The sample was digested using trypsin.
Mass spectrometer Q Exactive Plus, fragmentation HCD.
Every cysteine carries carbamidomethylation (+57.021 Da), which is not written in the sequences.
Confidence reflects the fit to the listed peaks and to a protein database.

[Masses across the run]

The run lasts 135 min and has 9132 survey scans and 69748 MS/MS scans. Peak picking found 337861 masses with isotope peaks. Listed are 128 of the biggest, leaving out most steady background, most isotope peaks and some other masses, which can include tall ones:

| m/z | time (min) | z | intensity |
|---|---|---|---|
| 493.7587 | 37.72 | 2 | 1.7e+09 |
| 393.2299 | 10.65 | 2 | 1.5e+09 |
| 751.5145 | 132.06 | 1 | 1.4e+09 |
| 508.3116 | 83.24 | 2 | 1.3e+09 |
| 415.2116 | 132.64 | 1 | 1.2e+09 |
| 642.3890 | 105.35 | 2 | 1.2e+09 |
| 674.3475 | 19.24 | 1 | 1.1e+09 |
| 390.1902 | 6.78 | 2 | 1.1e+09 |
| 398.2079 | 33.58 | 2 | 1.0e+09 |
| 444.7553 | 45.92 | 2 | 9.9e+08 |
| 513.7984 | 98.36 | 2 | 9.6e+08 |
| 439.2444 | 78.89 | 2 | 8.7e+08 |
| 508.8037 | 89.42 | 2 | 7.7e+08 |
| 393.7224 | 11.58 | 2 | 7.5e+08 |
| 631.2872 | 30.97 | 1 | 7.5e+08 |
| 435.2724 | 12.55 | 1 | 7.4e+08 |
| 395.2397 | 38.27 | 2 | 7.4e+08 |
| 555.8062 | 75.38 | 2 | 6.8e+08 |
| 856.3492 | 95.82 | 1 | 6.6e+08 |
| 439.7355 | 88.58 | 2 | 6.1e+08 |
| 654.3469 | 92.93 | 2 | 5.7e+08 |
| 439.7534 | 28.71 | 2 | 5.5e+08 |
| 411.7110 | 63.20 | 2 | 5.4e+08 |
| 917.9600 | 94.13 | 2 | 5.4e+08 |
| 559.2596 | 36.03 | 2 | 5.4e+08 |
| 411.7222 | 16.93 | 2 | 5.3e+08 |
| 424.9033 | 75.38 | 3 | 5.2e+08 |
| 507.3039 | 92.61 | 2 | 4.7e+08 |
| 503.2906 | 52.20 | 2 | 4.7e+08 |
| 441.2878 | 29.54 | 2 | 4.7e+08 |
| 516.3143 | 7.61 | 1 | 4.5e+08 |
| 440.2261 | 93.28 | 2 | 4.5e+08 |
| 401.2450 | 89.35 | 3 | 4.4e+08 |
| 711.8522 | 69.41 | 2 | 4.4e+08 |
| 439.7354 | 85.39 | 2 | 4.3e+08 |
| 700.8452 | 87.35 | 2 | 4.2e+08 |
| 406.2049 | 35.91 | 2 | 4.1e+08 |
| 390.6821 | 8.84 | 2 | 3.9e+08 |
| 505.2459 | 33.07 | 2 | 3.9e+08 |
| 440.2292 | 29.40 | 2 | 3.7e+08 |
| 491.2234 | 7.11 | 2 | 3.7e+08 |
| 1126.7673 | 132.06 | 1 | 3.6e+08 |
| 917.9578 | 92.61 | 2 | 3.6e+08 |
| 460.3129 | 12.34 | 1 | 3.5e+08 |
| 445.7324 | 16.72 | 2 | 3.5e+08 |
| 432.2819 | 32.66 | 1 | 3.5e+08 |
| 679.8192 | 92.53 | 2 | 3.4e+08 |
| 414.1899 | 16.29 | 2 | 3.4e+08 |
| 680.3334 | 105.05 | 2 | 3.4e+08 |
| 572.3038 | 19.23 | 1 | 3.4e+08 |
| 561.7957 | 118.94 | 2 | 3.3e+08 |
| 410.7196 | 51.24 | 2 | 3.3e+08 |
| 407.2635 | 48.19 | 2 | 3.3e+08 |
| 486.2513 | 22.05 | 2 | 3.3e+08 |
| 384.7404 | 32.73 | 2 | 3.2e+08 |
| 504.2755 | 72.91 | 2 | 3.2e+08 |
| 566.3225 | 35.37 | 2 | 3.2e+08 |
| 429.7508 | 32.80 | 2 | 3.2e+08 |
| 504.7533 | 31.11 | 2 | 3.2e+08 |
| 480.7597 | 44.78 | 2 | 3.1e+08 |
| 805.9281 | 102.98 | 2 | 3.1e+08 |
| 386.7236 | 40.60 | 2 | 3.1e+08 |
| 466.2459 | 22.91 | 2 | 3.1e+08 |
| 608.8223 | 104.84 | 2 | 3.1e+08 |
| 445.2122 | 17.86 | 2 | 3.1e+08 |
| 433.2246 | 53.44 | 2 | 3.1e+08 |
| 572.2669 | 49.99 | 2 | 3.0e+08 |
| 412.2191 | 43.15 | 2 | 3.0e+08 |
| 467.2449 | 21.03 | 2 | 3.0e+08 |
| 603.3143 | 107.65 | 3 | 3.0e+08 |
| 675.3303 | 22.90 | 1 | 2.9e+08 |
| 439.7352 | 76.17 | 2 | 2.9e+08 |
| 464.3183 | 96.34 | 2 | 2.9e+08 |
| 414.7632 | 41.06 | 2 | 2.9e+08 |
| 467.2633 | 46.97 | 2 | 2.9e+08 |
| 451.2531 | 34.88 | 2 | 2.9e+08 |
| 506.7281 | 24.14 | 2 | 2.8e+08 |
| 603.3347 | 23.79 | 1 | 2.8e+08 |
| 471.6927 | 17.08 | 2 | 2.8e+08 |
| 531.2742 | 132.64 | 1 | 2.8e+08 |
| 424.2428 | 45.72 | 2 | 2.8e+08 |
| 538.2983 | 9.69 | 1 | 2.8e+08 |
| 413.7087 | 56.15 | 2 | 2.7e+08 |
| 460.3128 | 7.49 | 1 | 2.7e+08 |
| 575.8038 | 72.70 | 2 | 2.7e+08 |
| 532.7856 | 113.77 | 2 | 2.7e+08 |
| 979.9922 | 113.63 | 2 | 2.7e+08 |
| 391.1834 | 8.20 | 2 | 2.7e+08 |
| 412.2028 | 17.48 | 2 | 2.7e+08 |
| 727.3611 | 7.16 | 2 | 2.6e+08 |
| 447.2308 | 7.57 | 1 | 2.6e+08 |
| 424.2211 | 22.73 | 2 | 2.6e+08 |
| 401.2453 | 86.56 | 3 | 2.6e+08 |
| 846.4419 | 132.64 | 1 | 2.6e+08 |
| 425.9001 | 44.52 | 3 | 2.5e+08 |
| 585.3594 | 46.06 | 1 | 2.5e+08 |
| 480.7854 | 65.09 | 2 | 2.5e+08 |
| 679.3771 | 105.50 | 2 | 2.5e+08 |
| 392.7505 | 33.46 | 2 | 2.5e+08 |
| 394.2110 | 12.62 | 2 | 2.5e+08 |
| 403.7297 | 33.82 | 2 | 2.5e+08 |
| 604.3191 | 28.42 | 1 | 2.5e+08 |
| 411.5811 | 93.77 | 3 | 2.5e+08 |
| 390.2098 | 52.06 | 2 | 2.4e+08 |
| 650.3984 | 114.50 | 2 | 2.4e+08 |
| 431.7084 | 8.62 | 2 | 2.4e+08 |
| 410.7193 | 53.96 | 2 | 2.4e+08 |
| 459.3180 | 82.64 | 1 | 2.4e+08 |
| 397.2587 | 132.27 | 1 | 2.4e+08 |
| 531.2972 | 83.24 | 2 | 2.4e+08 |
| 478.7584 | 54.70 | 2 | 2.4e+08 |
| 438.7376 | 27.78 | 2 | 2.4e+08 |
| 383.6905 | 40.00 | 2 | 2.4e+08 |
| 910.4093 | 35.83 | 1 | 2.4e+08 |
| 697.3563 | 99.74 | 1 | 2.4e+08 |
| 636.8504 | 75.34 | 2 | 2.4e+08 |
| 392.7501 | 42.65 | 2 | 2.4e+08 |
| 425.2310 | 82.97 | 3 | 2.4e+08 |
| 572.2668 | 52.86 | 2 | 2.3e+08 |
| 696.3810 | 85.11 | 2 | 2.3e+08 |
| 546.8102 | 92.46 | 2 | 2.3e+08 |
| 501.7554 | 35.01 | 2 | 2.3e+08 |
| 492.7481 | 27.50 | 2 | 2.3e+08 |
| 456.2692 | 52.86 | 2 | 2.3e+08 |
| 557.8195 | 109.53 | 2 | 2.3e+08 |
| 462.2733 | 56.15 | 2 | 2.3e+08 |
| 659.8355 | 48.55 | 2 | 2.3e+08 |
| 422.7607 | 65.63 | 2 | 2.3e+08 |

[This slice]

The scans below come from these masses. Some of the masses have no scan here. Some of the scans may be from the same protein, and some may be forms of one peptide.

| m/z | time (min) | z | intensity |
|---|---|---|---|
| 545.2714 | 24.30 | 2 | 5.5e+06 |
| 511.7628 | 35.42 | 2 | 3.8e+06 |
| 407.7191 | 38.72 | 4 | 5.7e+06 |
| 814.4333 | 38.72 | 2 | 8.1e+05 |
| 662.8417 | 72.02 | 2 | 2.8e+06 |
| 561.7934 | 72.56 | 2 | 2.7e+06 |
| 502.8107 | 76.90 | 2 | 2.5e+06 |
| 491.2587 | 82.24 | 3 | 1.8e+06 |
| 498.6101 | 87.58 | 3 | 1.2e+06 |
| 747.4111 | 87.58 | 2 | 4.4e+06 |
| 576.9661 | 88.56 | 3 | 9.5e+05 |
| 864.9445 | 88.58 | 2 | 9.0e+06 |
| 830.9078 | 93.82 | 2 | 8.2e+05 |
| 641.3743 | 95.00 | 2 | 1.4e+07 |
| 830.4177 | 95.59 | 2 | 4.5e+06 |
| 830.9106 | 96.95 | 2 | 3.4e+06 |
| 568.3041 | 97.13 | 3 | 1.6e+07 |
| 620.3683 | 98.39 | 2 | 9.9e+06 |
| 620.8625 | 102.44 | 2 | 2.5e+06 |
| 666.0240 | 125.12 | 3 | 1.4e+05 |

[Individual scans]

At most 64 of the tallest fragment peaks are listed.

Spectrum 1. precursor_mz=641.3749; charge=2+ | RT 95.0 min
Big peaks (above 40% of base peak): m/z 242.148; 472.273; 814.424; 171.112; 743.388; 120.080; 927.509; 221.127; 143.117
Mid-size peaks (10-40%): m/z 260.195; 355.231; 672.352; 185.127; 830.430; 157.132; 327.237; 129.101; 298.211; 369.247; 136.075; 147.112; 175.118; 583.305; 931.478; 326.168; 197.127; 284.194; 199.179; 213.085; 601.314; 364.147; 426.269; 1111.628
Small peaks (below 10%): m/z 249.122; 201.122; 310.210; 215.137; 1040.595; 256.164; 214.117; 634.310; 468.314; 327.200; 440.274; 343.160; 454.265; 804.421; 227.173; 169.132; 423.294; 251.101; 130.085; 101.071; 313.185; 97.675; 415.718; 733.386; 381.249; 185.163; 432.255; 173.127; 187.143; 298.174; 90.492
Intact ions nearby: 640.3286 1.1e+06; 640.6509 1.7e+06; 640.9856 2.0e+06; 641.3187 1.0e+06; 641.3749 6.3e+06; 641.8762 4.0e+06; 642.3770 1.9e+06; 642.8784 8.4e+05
Match: AVALLAAAEPDLK, probability 99%
Matched peaks:
- y_1, 147.11
- y_2, 260.20
- y_4, 472.27
- y_5, 601.31
- y_6, 672.35
- y_7, 743.39
- y_8, 814.42
- y_9, 927.51
- y_10, 1040.60
- y_11, 1111.63
- b_2, 171.11
- b_3, 242.15
- b_4, 355.23
- b_5, 468.31
- y_1-18, 129.10
- y_1-17, 130.09
- y_4-18, 454.27
- y_5-18, 583.31
- a_2, 143.12
- a_4, 327.24
- internal AL-28, 157.13
- internal AL, 185.13
- internal LL-28, 199.18
- internal PD, 213.09
- internal AAA, 214.12
- internal LL, 227.17
- internal LAA, 256.16
- internal VAL, 284.19
- internal ALL, 298.21
- internal PDL, 326.17
- internal LAAA, 327.20
- internal AAAE, 343.16
- internal ALLA, 369.25

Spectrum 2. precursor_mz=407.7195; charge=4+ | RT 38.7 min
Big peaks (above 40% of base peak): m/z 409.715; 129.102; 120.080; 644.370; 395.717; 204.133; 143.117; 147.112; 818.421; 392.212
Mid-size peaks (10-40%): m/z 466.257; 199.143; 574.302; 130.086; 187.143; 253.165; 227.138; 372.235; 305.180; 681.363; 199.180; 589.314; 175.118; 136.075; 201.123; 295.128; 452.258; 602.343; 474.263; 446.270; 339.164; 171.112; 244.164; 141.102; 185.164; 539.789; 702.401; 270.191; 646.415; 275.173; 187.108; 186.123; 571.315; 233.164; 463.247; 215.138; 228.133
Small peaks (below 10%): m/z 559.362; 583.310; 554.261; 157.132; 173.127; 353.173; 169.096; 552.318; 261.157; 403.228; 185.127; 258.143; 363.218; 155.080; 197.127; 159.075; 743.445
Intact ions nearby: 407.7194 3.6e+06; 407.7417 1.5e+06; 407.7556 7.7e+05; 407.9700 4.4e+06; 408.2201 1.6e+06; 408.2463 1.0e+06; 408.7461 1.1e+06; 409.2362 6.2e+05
Match: IRPGQEHIFSASTGK, probability 99%
Matched peaks:
- y_1, 147.11
- y_2, 204.13
- y_3, 305.18
- y_4, 392.21
- y_5, 463.25
- b_2, 270.19
- b_5, 552.32
- b_6, 681.36
- b_7, 818.42
- b_7^2, 409.72
- b_8^2, 466.26
- b_9^2, 539.79
- b_10^2, 583.31
- y_1-18, 129.10
- y_1-17, 130.09
- y_2-18, 186.12
- y_2-17, 187.11
- b_2-17, 253.17
- b_3-18^2, 175.12
- b_10-18^2, 574.30
- internal PG, 155.08
- internal SA, 159.08
- internal IF-28, 233.16
- internal IF, 261.16
- imm(F), 120.08

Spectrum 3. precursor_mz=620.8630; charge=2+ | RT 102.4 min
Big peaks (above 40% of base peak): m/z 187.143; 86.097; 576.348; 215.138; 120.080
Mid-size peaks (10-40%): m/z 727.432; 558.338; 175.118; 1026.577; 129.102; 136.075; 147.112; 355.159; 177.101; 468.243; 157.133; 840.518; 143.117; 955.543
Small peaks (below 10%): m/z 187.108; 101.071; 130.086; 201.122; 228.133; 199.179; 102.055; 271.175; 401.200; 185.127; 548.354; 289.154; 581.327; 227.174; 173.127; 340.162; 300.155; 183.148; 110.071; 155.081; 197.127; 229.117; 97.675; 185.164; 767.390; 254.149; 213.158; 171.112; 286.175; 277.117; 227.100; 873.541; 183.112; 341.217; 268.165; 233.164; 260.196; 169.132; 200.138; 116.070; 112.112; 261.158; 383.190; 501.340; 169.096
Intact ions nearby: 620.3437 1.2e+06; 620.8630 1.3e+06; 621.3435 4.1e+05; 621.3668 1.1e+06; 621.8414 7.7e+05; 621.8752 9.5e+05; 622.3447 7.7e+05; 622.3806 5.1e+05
Match: TLADLPQ(+0.98)QLIK, probability 90% or TLADLPQQ(+0.98)LIK, probability 10%
Positional isomers that this scan does not fully resolve.
Matched peaks (first sequence):
- y_1, 147.11
- y_2, 260.20
- y_4, 501.34
- y_6, 727.43
- y_7, 840.52
- y_8, 955.54
- y_9, 1026.58
- b_2, 215.14
- b_3, 286.18
- b_4, 401.20
- y_1-18, 129.10
- y_1-17, 130.09
- b_2-18, 197.13
- b_3-18, 268.17
- b_4-18, 383.19
- a_2, 187.14
- internal LA-28, 157.13
- internal LA, 185.13
- internal LI-28, 199.18
- internal DL-28, 201.12
- internal PQ(+0.98), 227.10
- internal LI, 227.17
- internal DL, 229.12
- internal LAD, 300.16
- internal PQ(+0.98)Q, 355.16
- internal LPQ(+0.98)Q, 468.24
- internal PQ(+0.98)QLI, 581.33
- imm(L/I), 86.10
- imm(Q), 101.07

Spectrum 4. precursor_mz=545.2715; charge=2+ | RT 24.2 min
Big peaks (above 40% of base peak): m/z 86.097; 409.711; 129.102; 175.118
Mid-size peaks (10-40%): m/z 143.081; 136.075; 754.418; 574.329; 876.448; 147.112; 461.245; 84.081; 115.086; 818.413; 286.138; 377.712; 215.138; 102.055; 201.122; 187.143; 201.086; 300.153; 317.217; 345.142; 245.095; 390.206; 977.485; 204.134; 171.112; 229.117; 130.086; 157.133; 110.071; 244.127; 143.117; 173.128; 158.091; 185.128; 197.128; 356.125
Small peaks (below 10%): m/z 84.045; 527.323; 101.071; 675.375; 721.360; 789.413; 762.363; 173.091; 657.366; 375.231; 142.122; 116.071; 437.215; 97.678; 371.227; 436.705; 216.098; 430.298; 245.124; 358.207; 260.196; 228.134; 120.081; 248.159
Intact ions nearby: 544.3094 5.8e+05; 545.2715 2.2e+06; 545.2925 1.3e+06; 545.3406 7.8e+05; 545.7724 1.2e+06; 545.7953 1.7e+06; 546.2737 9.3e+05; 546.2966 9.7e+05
Match: AAEPM(+15.99)IASQR, probability 98%
Matched peaks:
- y_1, 175.12
- y_3, 390.21
- y_4, 461.25
- y_5, 574.33
- y_6, 721.36
- y_7, 818.41
- y_7^2, 409.71
- b_2, 143.08
- y_1-17, 158.09
- y_6-64, 657.37
- y_7-64, 754.42
- y_7-64^2, 377.71
- a_2, 115.09
- a_3, 244.13
- imm(E-18), 84.05
- imm(L/I), 86.10
- imm(Q), 101.07
- imm(E), 102.06

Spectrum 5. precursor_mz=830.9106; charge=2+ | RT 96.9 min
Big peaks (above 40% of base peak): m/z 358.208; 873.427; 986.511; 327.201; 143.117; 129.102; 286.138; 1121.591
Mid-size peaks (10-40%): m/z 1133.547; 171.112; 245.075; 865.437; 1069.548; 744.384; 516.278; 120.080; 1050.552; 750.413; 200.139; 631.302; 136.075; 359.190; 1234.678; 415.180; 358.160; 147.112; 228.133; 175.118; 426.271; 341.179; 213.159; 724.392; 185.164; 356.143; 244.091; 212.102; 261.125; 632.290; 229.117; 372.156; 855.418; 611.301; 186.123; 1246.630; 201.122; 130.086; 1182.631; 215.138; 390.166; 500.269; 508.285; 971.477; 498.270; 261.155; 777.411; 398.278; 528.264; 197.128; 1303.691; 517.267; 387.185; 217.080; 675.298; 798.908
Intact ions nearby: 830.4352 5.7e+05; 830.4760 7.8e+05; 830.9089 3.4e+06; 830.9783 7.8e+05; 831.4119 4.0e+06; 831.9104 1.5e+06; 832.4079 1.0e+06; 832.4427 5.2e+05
Match: GLDQ(+0.98)LM(+15.99)IELDGTPNK, probability 99%
Matched peaks:
- y_1, 147.11
- y_2, 261.16
- y_3, 358.21
- y_5, 516.28
- y_6, 631.30
- y_7, 744.38
- y_8, 873.43
- y_9, 986.51
- y_10, 1133.55
- y_11, 1246.63
- b_2, 171.11
- b_3, 286.14
- b_4, 415.18
- b_5, 528.26
- b_6, 675.30
- y_1-18, 129.10
- y_1-17, 130.09
- y_3-17, 341.18
- y_5-18, 498.27
- y_8-18, 855.42
- y_10-64, 1069.55
- y_11-64, 1182.63
- b_6-64, 611.30
- a_2, 143.12
- a_4, 387.19
- a_5, 500.27
- p-64^2, 798.91
- internal LD-28, 201.12
- internal PN, 212.10
- internal DQ(+0.98)-28, 217.08
- internal LD, 229.12
- internal DQ(+0.98), 245.08
- internal LM(+15.99), 261.13
- internal LDQ(+0.98), 358.16
- internal Q(+0.98)LM(+15.99), 390.17

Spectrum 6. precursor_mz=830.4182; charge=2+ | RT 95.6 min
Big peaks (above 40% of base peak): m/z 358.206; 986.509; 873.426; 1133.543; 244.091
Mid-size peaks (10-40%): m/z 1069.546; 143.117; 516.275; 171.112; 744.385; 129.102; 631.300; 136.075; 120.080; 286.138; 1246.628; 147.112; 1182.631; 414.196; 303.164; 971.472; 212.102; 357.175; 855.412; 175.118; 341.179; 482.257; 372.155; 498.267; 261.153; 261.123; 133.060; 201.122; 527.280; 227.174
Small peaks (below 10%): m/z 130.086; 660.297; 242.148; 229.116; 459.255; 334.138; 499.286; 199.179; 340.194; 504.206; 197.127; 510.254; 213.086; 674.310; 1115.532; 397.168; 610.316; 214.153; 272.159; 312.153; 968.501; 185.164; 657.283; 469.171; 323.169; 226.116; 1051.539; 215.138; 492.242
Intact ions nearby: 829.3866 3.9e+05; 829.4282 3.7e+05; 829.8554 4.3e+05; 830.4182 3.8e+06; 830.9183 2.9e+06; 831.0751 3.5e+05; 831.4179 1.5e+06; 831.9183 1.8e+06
Against scan 5, the neutral mass is about 0.98 Da lighter. Shared peaks include that scan's y_3, y_5, y_6, y_7, y_8, y_9, y_10 and y_11. Shifted by that mass: that scan's b_4 to 414.20, b_5 to 527.28, b_6 to 674.31.
Match: GLDQLM(+15.99)IELDGTPNK, probability 99%
Matched peaks:
- y_1, 147.11
- y_2, 261.15
- y_3, 358.21
- y_4, 459.26
- y_5, 516.28
- y_6, 631.30
- y_7, 744.39
- y_8, 873.43
- y_9, 986.51
- y_10, 1133.54
- y_11, 1246.63
- b_2, 171.11
- b_3, 286.14
- b_4, 414.20
- b_5, 527.28
- b_6, 674.31
- y_1-18, 129.10
- y_1-17, 130.09
- y_3-18, 340.19
- y_3-17, 341.18
- y_5-18, 498.27
- y_8-18, 855.41
- y_9-18, 968.50
- y_10-64, 1069.55
- y_10-18, 1115.53
- y_11-64, 1182.63
- b_4-17, 397.17
- b_5-17, 510.25
- b_6-64, 610.32
- b_6-17, 657.28
- a_2, 143.12
- a_5, 499.29
- internal LD-28, 201.12
- internal PN, 212.10
- internal QL-28, 214.15
- internal LD, 229.12
- internal QL, 242.15
- internal DQ, 244.09
- internal LM(+15.99), 261.12
- internal LDQ, 357.18
- internal DQLM(+15.99), 504.21

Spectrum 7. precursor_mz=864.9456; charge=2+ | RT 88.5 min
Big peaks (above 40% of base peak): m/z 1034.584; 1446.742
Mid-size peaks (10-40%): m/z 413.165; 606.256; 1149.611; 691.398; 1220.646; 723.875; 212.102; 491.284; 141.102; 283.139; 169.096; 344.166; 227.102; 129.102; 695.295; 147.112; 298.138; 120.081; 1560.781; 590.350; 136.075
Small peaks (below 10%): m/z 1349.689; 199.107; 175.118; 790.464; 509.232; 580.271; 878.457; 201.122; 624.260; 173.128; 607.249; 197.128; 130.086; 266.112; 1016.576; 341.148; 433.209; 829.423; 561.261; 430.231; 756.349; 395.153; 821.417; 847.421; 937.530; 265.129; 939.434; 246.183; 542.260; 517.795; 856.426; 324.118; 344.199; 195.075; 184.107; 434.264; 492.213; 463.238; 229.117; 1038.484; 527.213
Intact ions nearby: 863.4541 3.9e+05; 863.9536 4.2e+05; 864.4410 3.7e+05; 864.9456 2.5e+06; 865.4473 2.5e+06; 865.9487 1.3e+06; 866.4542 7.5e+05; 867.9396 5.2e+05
Match: APNPEADPFVTVGSTVK, probability 99%
Matched peaks:
- y_1, 147.11
- y_2, 246.18
- y_4, 434.26
- y_5, 491.28
- y_6, 590.35
- y_7, 691.40
- y_8, 790.46
- y_9, 937.53
- y_10, 1034.58
- y_10^2, 517.80
- y_11, 1149.61
- y_12, 1220.65
- y_13, 1349.69
- y_14, 1446.74
- y_14^2, 723.88
- y_15, 1560.78
- y_16^2, 829.42
- b_2, 169.10
- b_3, 283.14
- b_5, 509.23
- b_6, 580.27
- b_7, 695.30
- b_10, 1038.48
- y_1-18, 129.10
- y_1-17, 130.09
- y_10-18, 1016.58
- b_3-18, 265.13
- b_3-17, 266.11
- a_2, 141.10
- p-17^2, 856.43
- internal VT-28, 173.13
- internal PN-28, 184.11
- internal PE-28, 199.11
- internal VT, 201.12
- internal PN, 212.10
- internal PE, 227.10
- internal PEA, 298.14
- internal PEAD, 413.17
- internal PNPEAD, 624.26
- imm(F), 120.08

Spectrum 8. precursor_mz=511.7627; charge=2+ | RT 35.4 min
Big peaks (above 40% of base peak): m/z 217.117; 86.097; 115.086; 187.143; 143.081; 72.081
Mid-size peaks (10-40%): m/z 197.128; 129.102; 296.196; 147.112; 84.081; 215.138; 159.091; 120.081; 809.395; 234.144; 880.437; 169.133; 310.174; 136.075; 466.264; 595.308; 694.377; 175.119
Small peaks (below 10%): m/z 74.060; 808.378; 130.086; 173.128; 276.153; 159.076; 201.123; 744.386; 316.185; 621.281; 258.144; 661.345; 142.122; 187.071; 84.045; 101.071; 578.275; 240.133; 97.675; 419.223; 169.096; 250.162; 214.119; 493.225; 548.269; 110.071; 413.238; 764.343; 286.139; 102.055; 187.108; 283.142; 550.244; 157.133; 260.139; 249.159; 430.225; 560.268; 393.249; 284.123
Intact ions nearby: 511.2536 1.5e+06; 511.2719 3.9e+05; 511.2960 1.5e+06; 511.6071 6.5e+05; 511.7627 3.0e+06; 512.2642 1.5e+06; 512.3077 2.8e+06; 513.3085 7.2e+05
Match: TLM(+15.99)LQ(+0.98)TGGGK, probability 99%
Matched peaks:
- y_1, 147.11
- y_5, 419.22
- y_6, 548.27
- y_7, 661.35
- y_8, 808.38
- b_2, 215.14
- y_1-18, 129.10
- y_1-17, 130.09
- y_2-17, 187.11
- y_8-64, 744.39
- b_2-18, 197.13
- a_1, 74.06
- a_2, 187.14
- imm(K-17), 84.08
- imm(L/I), 86.10

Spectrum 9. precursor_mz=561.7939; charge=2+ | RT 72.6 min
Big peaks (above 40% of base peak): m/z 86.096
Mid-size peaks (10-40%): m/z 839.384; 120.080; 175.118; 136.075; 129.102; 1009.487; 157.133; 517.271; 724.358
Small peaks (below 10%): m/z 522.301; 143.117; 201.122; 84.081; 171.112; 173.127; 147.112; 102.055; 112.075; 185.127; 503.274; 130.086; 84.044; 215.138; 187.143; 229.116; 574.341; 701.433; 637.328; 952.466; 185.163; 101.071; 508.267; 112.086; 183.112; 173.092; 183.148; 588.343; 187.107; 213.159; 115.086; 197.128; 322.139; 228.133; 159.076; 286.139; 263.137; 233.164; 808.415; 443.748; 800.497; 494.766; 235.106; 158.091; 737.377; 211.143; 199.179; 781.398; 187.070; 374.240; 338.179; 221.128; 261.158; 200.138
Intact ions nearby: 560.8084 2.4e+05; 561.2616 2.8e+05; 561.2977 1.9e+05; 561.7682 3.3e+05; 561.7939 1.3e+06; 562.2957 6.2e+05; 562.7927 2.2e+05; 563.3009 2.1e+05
Match: IGIDSN(+0.98)ALYR, probability 99%
Matched peaks:
- y_1, 175.12
- y_2, 338.18
- y_4, 522.30
- y_5, 637.33
- y_6, 724.36
- y_7, 839.38
- y_8, 952.47
- y_9, 1009.49
- b_2, 171.11
- y_1-17, 158.09
- a_2, 143.12
- internal AL-28, 157.13
- internal N(+0.98)A-28, 159.08
- internal AL, 185.13
- internal N(+0.98)A, 187.07
- internal ID-28, 201.12
- internal ID, 229.12
- internal GID, 286.14
- imm(L/I), 86.10
- imm(R-17), 112.09
- imm(Y), 136.08

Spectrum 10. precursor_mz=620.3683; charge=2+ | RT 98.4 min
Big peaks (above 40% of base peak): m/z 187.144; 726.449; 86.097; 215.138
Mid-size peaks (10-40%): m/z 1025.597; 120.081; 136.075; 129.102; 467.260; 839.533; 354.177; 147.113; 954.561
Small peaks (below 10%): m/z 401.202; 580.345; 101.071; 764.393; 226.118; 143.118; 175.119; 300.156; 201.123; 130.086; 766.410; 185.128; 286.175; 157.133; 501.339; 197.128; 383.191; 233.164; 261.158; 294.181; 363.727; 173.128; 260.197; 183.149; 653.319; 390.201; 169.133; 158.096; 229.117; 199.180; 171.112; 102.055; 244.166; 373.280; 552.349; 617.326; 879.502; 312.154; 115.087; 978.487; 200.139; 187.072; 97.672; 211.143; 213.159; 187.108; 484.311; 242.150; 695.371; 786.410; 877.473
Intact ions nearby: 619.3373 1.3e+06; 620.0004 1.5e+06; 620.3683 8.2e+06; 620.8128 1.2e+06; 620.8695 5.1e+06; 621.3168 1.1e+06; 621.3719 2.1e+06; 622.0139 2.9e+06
Compared with scan 3, the neutral mass is about 0.99 Da lighter. Recurring here: scan 3's b_2, b_3, b_4, y_1, y_2 and y_4. Shifted by that mass: scan 3's y_6 to 726.45, y_7 to 839.53, y_8 to 954.56, y_9 to 1025.60.
Match: TLADLPQQLIK, probability 99%
Matched peaks:
- y_1, 147.11
- y_2, 260.20
- y_3, 373.28
- y_4, 501.34
- y_6, 726.45
- y_6^2, 363.73
- y_7, 839.53
- y_8, 954.56
- y_9, 1025.60
- b_2, 215.14
- b_3, 286.18
- b_4, 401.20
- y_1-18, 129.10
- y_1-17, 130.09
- y_4-17, 484.31
- b_2-18, 197.13
- b_4-18, 383.19
- a_2, 187.14
- internal LA-28, 157.13
- internal LP-28, 183.15
- internal LA, 185.13
- internal AD, 187.07
- internal DL-28, 201.12
- internal LP, 211.14
- internal PQ, 226.12
- internal DL, 229.12
- internal QL, 242.15
- internal LAD, 300.16
- internal PQQ, 354.18
- internal LPQQ, 467.26
- internal PQQLI, 580.35
- imm(L/I), 86.10
- imm(Q), 101.07

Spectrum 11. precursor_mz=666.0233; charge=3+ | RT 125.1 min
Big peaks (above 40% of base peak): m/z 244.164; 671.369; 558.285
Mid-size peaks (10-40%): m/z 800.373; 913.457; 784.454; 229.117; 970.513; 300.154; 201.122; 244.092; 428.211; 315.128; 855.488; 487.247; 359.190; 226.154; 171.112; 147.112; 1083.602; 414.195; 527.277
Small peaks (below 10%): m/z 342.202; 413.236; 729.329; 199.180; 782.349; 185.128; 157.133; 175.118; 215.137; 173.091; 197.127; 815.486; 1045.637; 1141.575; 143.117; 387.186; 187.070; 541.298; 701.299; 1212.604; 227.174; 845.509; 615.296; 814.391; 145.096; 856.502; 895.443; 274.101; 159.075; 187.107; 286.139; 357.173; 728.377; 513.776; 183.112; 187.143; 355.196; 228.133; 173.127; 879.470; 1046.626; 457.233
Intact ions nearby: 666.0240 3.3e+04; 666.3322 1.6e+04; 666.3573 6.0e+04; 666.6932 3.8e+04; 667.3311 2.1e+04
Match: VADQISDAILDALLAQDPK, probability 99%
Matched peaks:
- y_1, 147.11
- y_2, 244.16
- y_3, 359.19
- y_4, 487.25
- y_5, 558.29
- y_6, 671.37
- y_7, 784.45
- y_8, 855.49
- y_9, 970.51
- y_10, 1083.60
- b_2, 171.11
- b_3, 286.14
- b_4, 414.20
- b_5, 527.28
- b_8, 800.37
- b_9, 913.46
- b_11, 1141.58
- b_12, 1212.60
- y_2-18, 226.15
- b_9-18, 895.44
- a_2, 143.12
- internal AI-28, 157.13
- internal AD-28, 159.08
- internal IS-28, 173.13
- internal IS-18, 183.11
- internal AI, 185.13
- internal AD, 187.07
- internal IL-28, 199.18
- internal IS, 201.12
- internal IL, 227.17
- internal LD, 229.12
- internal DQ, 244.09
- internal SDA, 274.10
- internal DAI, 300.15
- internal ADQ, 315.13
- internal ILD, 342.20
- internal DQI, 357.17
- internal ISDA, 387.19
- internal DAIL, 413.24
- internal ADQI, 428.21

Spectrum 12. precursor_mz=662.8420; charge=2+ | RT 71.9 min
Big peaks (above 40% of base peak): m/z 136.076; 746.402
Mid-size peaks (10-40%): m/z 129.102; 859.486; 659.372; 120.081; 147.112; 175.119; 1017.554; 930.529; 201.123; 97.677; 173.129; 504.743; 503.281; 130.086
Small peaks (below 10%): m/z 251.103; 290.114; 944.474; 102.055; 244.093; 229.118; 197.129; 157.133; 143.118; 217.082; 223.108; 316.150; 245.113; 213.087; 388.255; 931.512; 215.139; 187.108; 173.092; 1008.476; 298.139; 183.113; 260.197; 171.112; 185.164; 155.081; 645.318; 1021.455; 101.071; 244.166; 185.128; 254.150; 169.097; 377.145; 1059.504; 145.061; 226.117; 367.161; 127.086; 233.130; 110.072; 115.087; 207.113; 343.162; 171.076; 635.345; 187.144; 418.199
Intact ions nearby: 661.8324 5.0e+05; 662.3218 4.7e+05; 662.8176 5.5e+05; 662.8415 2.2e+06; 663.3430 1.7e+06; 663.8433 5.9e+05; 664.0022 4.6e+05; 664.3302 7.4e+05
Match: GSYSALSGVDQLK, probability 99%
Matched peaks:
- y_1, 147.11
- y_2, 260.20
- y_3, 388.26
- y_4, 503.28
- y_6, 659.37
- y_7, 746.40
- y_8, 859.49
- y_9, 930.53
- y_10, 1017.55
- b_2, 145.06
- y_1-18, 129.10
- y_1-17, 130.09
- b_3-18, 290.11
- b_4-18, 377.15
- internal AL-28, 157.13
- internal LS-28, 173.13
- internal LS-18, 183.11
- internal AL, 185.13
- internal LS, 201.12
- internal SY-28, 223.11
- internal DQ, 244.09
- internal SY, 251.10
- internal VDQ, 343.16
- imm(Q), 101.07
- imm(Y), 136.08

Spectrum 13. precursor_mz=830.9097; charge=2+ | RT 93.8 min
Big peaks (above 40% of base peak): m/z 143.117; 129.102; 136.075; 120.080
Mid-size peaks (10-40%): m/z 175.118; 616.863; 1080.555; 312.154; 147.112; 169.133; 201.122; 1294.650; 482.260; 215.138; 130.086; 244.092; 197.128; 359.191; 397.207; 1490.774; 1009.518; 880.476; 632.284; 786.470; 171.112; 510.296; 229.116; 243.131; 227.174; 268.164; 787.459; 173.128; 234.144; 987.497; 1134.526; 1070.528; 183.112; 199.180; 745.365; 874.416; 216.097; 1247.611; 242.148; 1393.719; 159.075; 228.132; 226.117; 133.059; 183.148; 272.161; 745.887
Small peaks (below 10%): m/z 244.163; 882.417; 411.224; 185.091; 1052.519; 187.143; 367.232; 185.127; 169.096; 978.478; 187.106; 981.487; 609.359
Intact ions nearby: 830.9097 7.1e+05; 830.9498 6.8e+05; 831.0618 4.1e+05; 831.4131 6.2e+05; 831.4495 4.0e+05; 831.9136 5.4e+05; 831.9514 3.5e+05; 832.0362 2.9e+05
Relative to scan 6, this peptide measures about 0.98 Da heavier. Recurring here: scan 6's b_2 and y_1. Moved by the same mass: that scan's y_3 to 359.19, y_6 to 632.28, y_7 to 745.37, y_8 to 874.42, y_9 to 987.50.
Match: GLDQLM(+15.99)IELDGTPN(+0.98)K, probability 98%
Matched peaks:
- y_1, 147.11
- y_3, 359.19
- y_6, 632.28
- y_7, 745.37
- y_8, 874.42
- y_9, 987.50
- y_10, 1134.53
- y_11, 1247.61
- b_2, 171.11
- y_1-18, 129.10
- y_1-17, 130.09
- y_10-64, 1070.53
- b_10-64, 1080.56
- a_2, 143.12

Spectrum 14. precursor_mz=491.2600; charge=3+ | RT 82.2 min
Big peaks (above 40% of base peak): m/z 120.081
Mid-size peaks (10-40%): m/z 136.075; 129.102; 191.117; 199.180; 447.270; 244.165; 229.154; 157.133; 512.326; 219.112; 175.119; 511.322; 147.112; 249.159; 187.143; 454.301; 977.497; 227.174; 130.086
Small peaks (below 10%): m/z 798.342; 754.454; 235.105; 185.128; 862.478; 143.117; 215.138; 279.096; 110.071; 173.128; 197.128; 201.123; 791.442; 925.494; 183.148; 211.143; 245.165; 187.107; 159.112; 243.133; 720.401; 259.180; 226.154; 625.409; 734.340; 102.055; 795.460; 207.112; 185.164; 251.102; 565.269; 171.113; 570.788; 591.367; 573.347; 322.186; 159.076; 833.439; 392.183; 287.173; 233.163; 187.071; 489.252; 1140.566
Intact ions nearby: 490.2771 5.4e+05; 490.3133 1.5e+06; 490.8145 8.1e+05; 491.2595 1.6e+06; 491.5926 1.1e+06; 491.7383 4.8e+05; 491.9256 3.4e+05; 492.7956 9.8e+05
Match: FALYDAAEHPLPK, probability 99%
Matched peaks:
- y_1, 147.11
- y_2, 244.17
- y_4, 454.30
- y_5, 591.37
- y_6, 720.40
- y_7, 791.44
- y_8, 862.48
- y_9, 977.50
- y_9^2, 489.25
- y_10, 1140.57
- y_10^2, 570.79
- b_2, 219.11
- y_1-18, 129.10
- y_1-17, 130.09
- y_2-18, 226.15
- b_7-18, 734.34
- a_2, 191.12
- internal AL-28, 157.13
- internal DA-28, 159.08
- internal PL-28, 183.15
- internal AL, 185.13
- internal DA, 187.07
- internal PL, 211.14
- internal YD-28, 251.10
- internal YD, 279.10
- internal LYD, 392.18
- imm(E), 102.06
- imm(H), 110.07
- imm(F), 120.08
- imm(Y), 136.08

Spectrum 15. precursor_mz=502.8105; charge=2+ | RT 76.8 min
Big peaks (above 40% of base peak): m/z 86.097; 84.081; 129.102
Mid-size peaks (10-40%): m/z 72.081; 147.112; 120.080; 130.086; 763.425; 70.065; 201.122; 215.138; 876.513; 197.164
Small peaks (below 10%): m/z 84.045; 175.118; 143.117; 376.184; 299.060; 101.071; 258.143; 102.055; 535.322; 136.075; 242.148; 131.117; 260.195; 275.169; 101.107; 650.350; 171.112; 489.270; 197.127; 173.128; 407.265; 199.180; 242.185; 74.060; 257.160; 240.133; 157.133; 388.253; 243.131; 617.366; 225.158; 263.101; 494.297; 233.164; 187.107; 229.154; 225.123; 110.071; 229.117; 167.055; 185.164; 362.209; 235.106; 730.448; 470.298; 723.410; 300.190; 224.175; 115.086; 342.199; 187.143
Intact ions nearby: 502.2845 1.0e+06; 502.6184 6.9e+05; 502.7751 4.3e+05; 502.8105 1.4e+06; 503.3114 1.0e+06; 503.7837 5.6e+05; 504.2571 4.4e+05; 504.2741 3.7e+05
Match: KLIDFLQK, probability 99%
Matched peaks:
- y_1, 147.11
- y_2, 275.17
- y_3, 388.25
- y_4, 535.32
- y_5, 650.35
- y_6, 763.43
- y_7, 876.51
- b_2, 242.19
- b_4, 470.30
- b_5, 617.37
- b_6, 730.45
- y_1-18, 129.10
- y_1-17, 130.09
- y_2-18, 257.16
- y_2-17, 258.14
- b_2-18, 224.18
- b_2-17, 225.16
- a_1, 101.11
- p-17^2, 494.30
- internal LID, 342.20
- internal IDF, 376.18
- internal LIDF, 489.27
- imm(Q-17), 84.05
- imm(K-17), 84.08
- imm(L/I), 86.10
- imm(Q), 101.07
- imm(F), 120.08

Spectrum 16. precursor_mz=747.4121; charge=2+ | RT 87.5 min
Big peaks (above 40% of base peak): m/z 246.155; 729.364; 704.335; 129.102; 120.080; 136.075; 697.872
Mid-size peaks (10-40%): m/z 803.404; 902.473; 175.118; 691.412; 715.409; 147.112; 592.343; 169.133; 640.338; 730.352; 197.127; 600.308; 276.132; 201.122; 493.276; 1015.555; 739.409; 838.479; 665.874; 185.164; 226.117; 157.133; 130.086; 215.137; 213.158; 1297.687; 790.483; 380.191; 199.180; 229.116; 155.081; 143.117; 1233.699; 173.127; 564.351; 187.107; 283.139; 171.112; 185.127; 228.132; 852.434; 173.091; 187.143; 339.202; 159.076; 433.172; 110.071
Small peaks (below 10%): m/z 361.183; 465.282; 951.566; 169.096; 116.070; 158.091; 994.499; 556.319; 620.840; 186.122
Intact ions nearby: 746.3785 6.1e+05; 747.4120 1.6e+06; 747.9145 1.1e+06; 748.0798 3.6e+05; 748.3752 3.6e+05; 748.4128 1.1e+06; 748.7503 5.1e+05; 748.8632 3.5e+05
Match: VPGPQLVVPVM(+15.99)N(+0.98)AR, probability 90% or VPGPQLVVP(+15.99)VMN(+0.98)AR, probability 5%
Positional isomers that this scan does not fully resolve.
Matched peaks (first sequence):
- y_1, 175.12
- y_2, 246.16
- y_3, 361.18
- y_6, 704.34
- y_7, 803.40
- y_8, 902.47
- y_9, 1015.56
- y_11^2, 620.84
- y_12, 1297.69
- y_13^2, 697.87
- b_2, 197.13
- b_6, 592.34
- b_7, 691.41
- b_8, 790.48
- y_1-17, 158.09
- y_6-64, 640.34
- y_7-64, 739.41
- y_8-64, 838.48
- y_13-64^2, 665.87
- a_2, 169.13
- a_6, 564.35
- p-64^2, 715.41
- internal GPQ, 283.14
- internal PQL, 339.20
- internal PGPQ, 380.19
- internal VM(+15.99)N(+0.98)A, 433.17
- internal PGPQL, 493.28

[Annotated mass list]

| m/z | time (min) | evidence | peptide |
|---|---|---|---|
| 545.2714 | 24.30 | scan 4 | AAEPM(+15.99)IASQR |
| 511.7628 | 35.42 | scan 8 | TLM(+15.99)LQ(+0.98)TGGGK |
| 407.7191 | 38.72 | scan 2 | IRPGQEHIFSASTGK |
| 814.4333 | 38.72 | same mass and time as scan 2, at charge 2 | IRPGQEHIFSASTGK |
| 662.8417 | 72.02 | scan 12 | GSYSALSGVDQLK |
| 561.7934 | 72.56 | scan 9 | IGIDSN(+0.98)ALYR |
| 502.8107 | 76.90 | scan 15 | KLIDFLQK |
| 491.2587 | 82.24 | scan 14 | FALYDAAEHPLPK |
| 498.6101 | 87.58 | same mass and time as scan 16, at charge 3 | VPGPQLVVPVM(+15.99)N(+0.98)AR (site uncertain) |
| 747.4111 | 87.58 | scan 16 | VPGPQLVVPVM(+15.99)N(+0.98)AR (site uncertain) |
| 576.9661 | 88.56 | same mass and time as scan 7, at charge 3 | APNPEADPFVTVGSTVK |
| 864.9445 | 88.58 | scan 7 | APNPEADPFVTVGSTVK |
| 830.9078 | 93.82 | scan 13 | GLDQLM(+15.99)IELDGTPN(+0.98)K |
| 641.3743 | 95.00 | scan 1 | AVALLAAAEPDLK |
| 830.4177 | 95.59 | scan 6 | GLDQLM(+15.99)IELDGTPNK |
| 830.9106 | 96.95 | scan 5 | GLDQ(+0.98)LM(+15.99)IELDGTPNK |
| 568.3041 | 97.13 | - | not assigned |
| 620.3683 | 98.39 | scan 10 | TLADLPQQLIK |
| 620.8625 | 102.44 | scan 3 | TLADLPQ(+0.98)QLIK (site uncertain) |
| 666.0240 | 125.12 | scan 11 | VADQISDAILDALLAQDPK |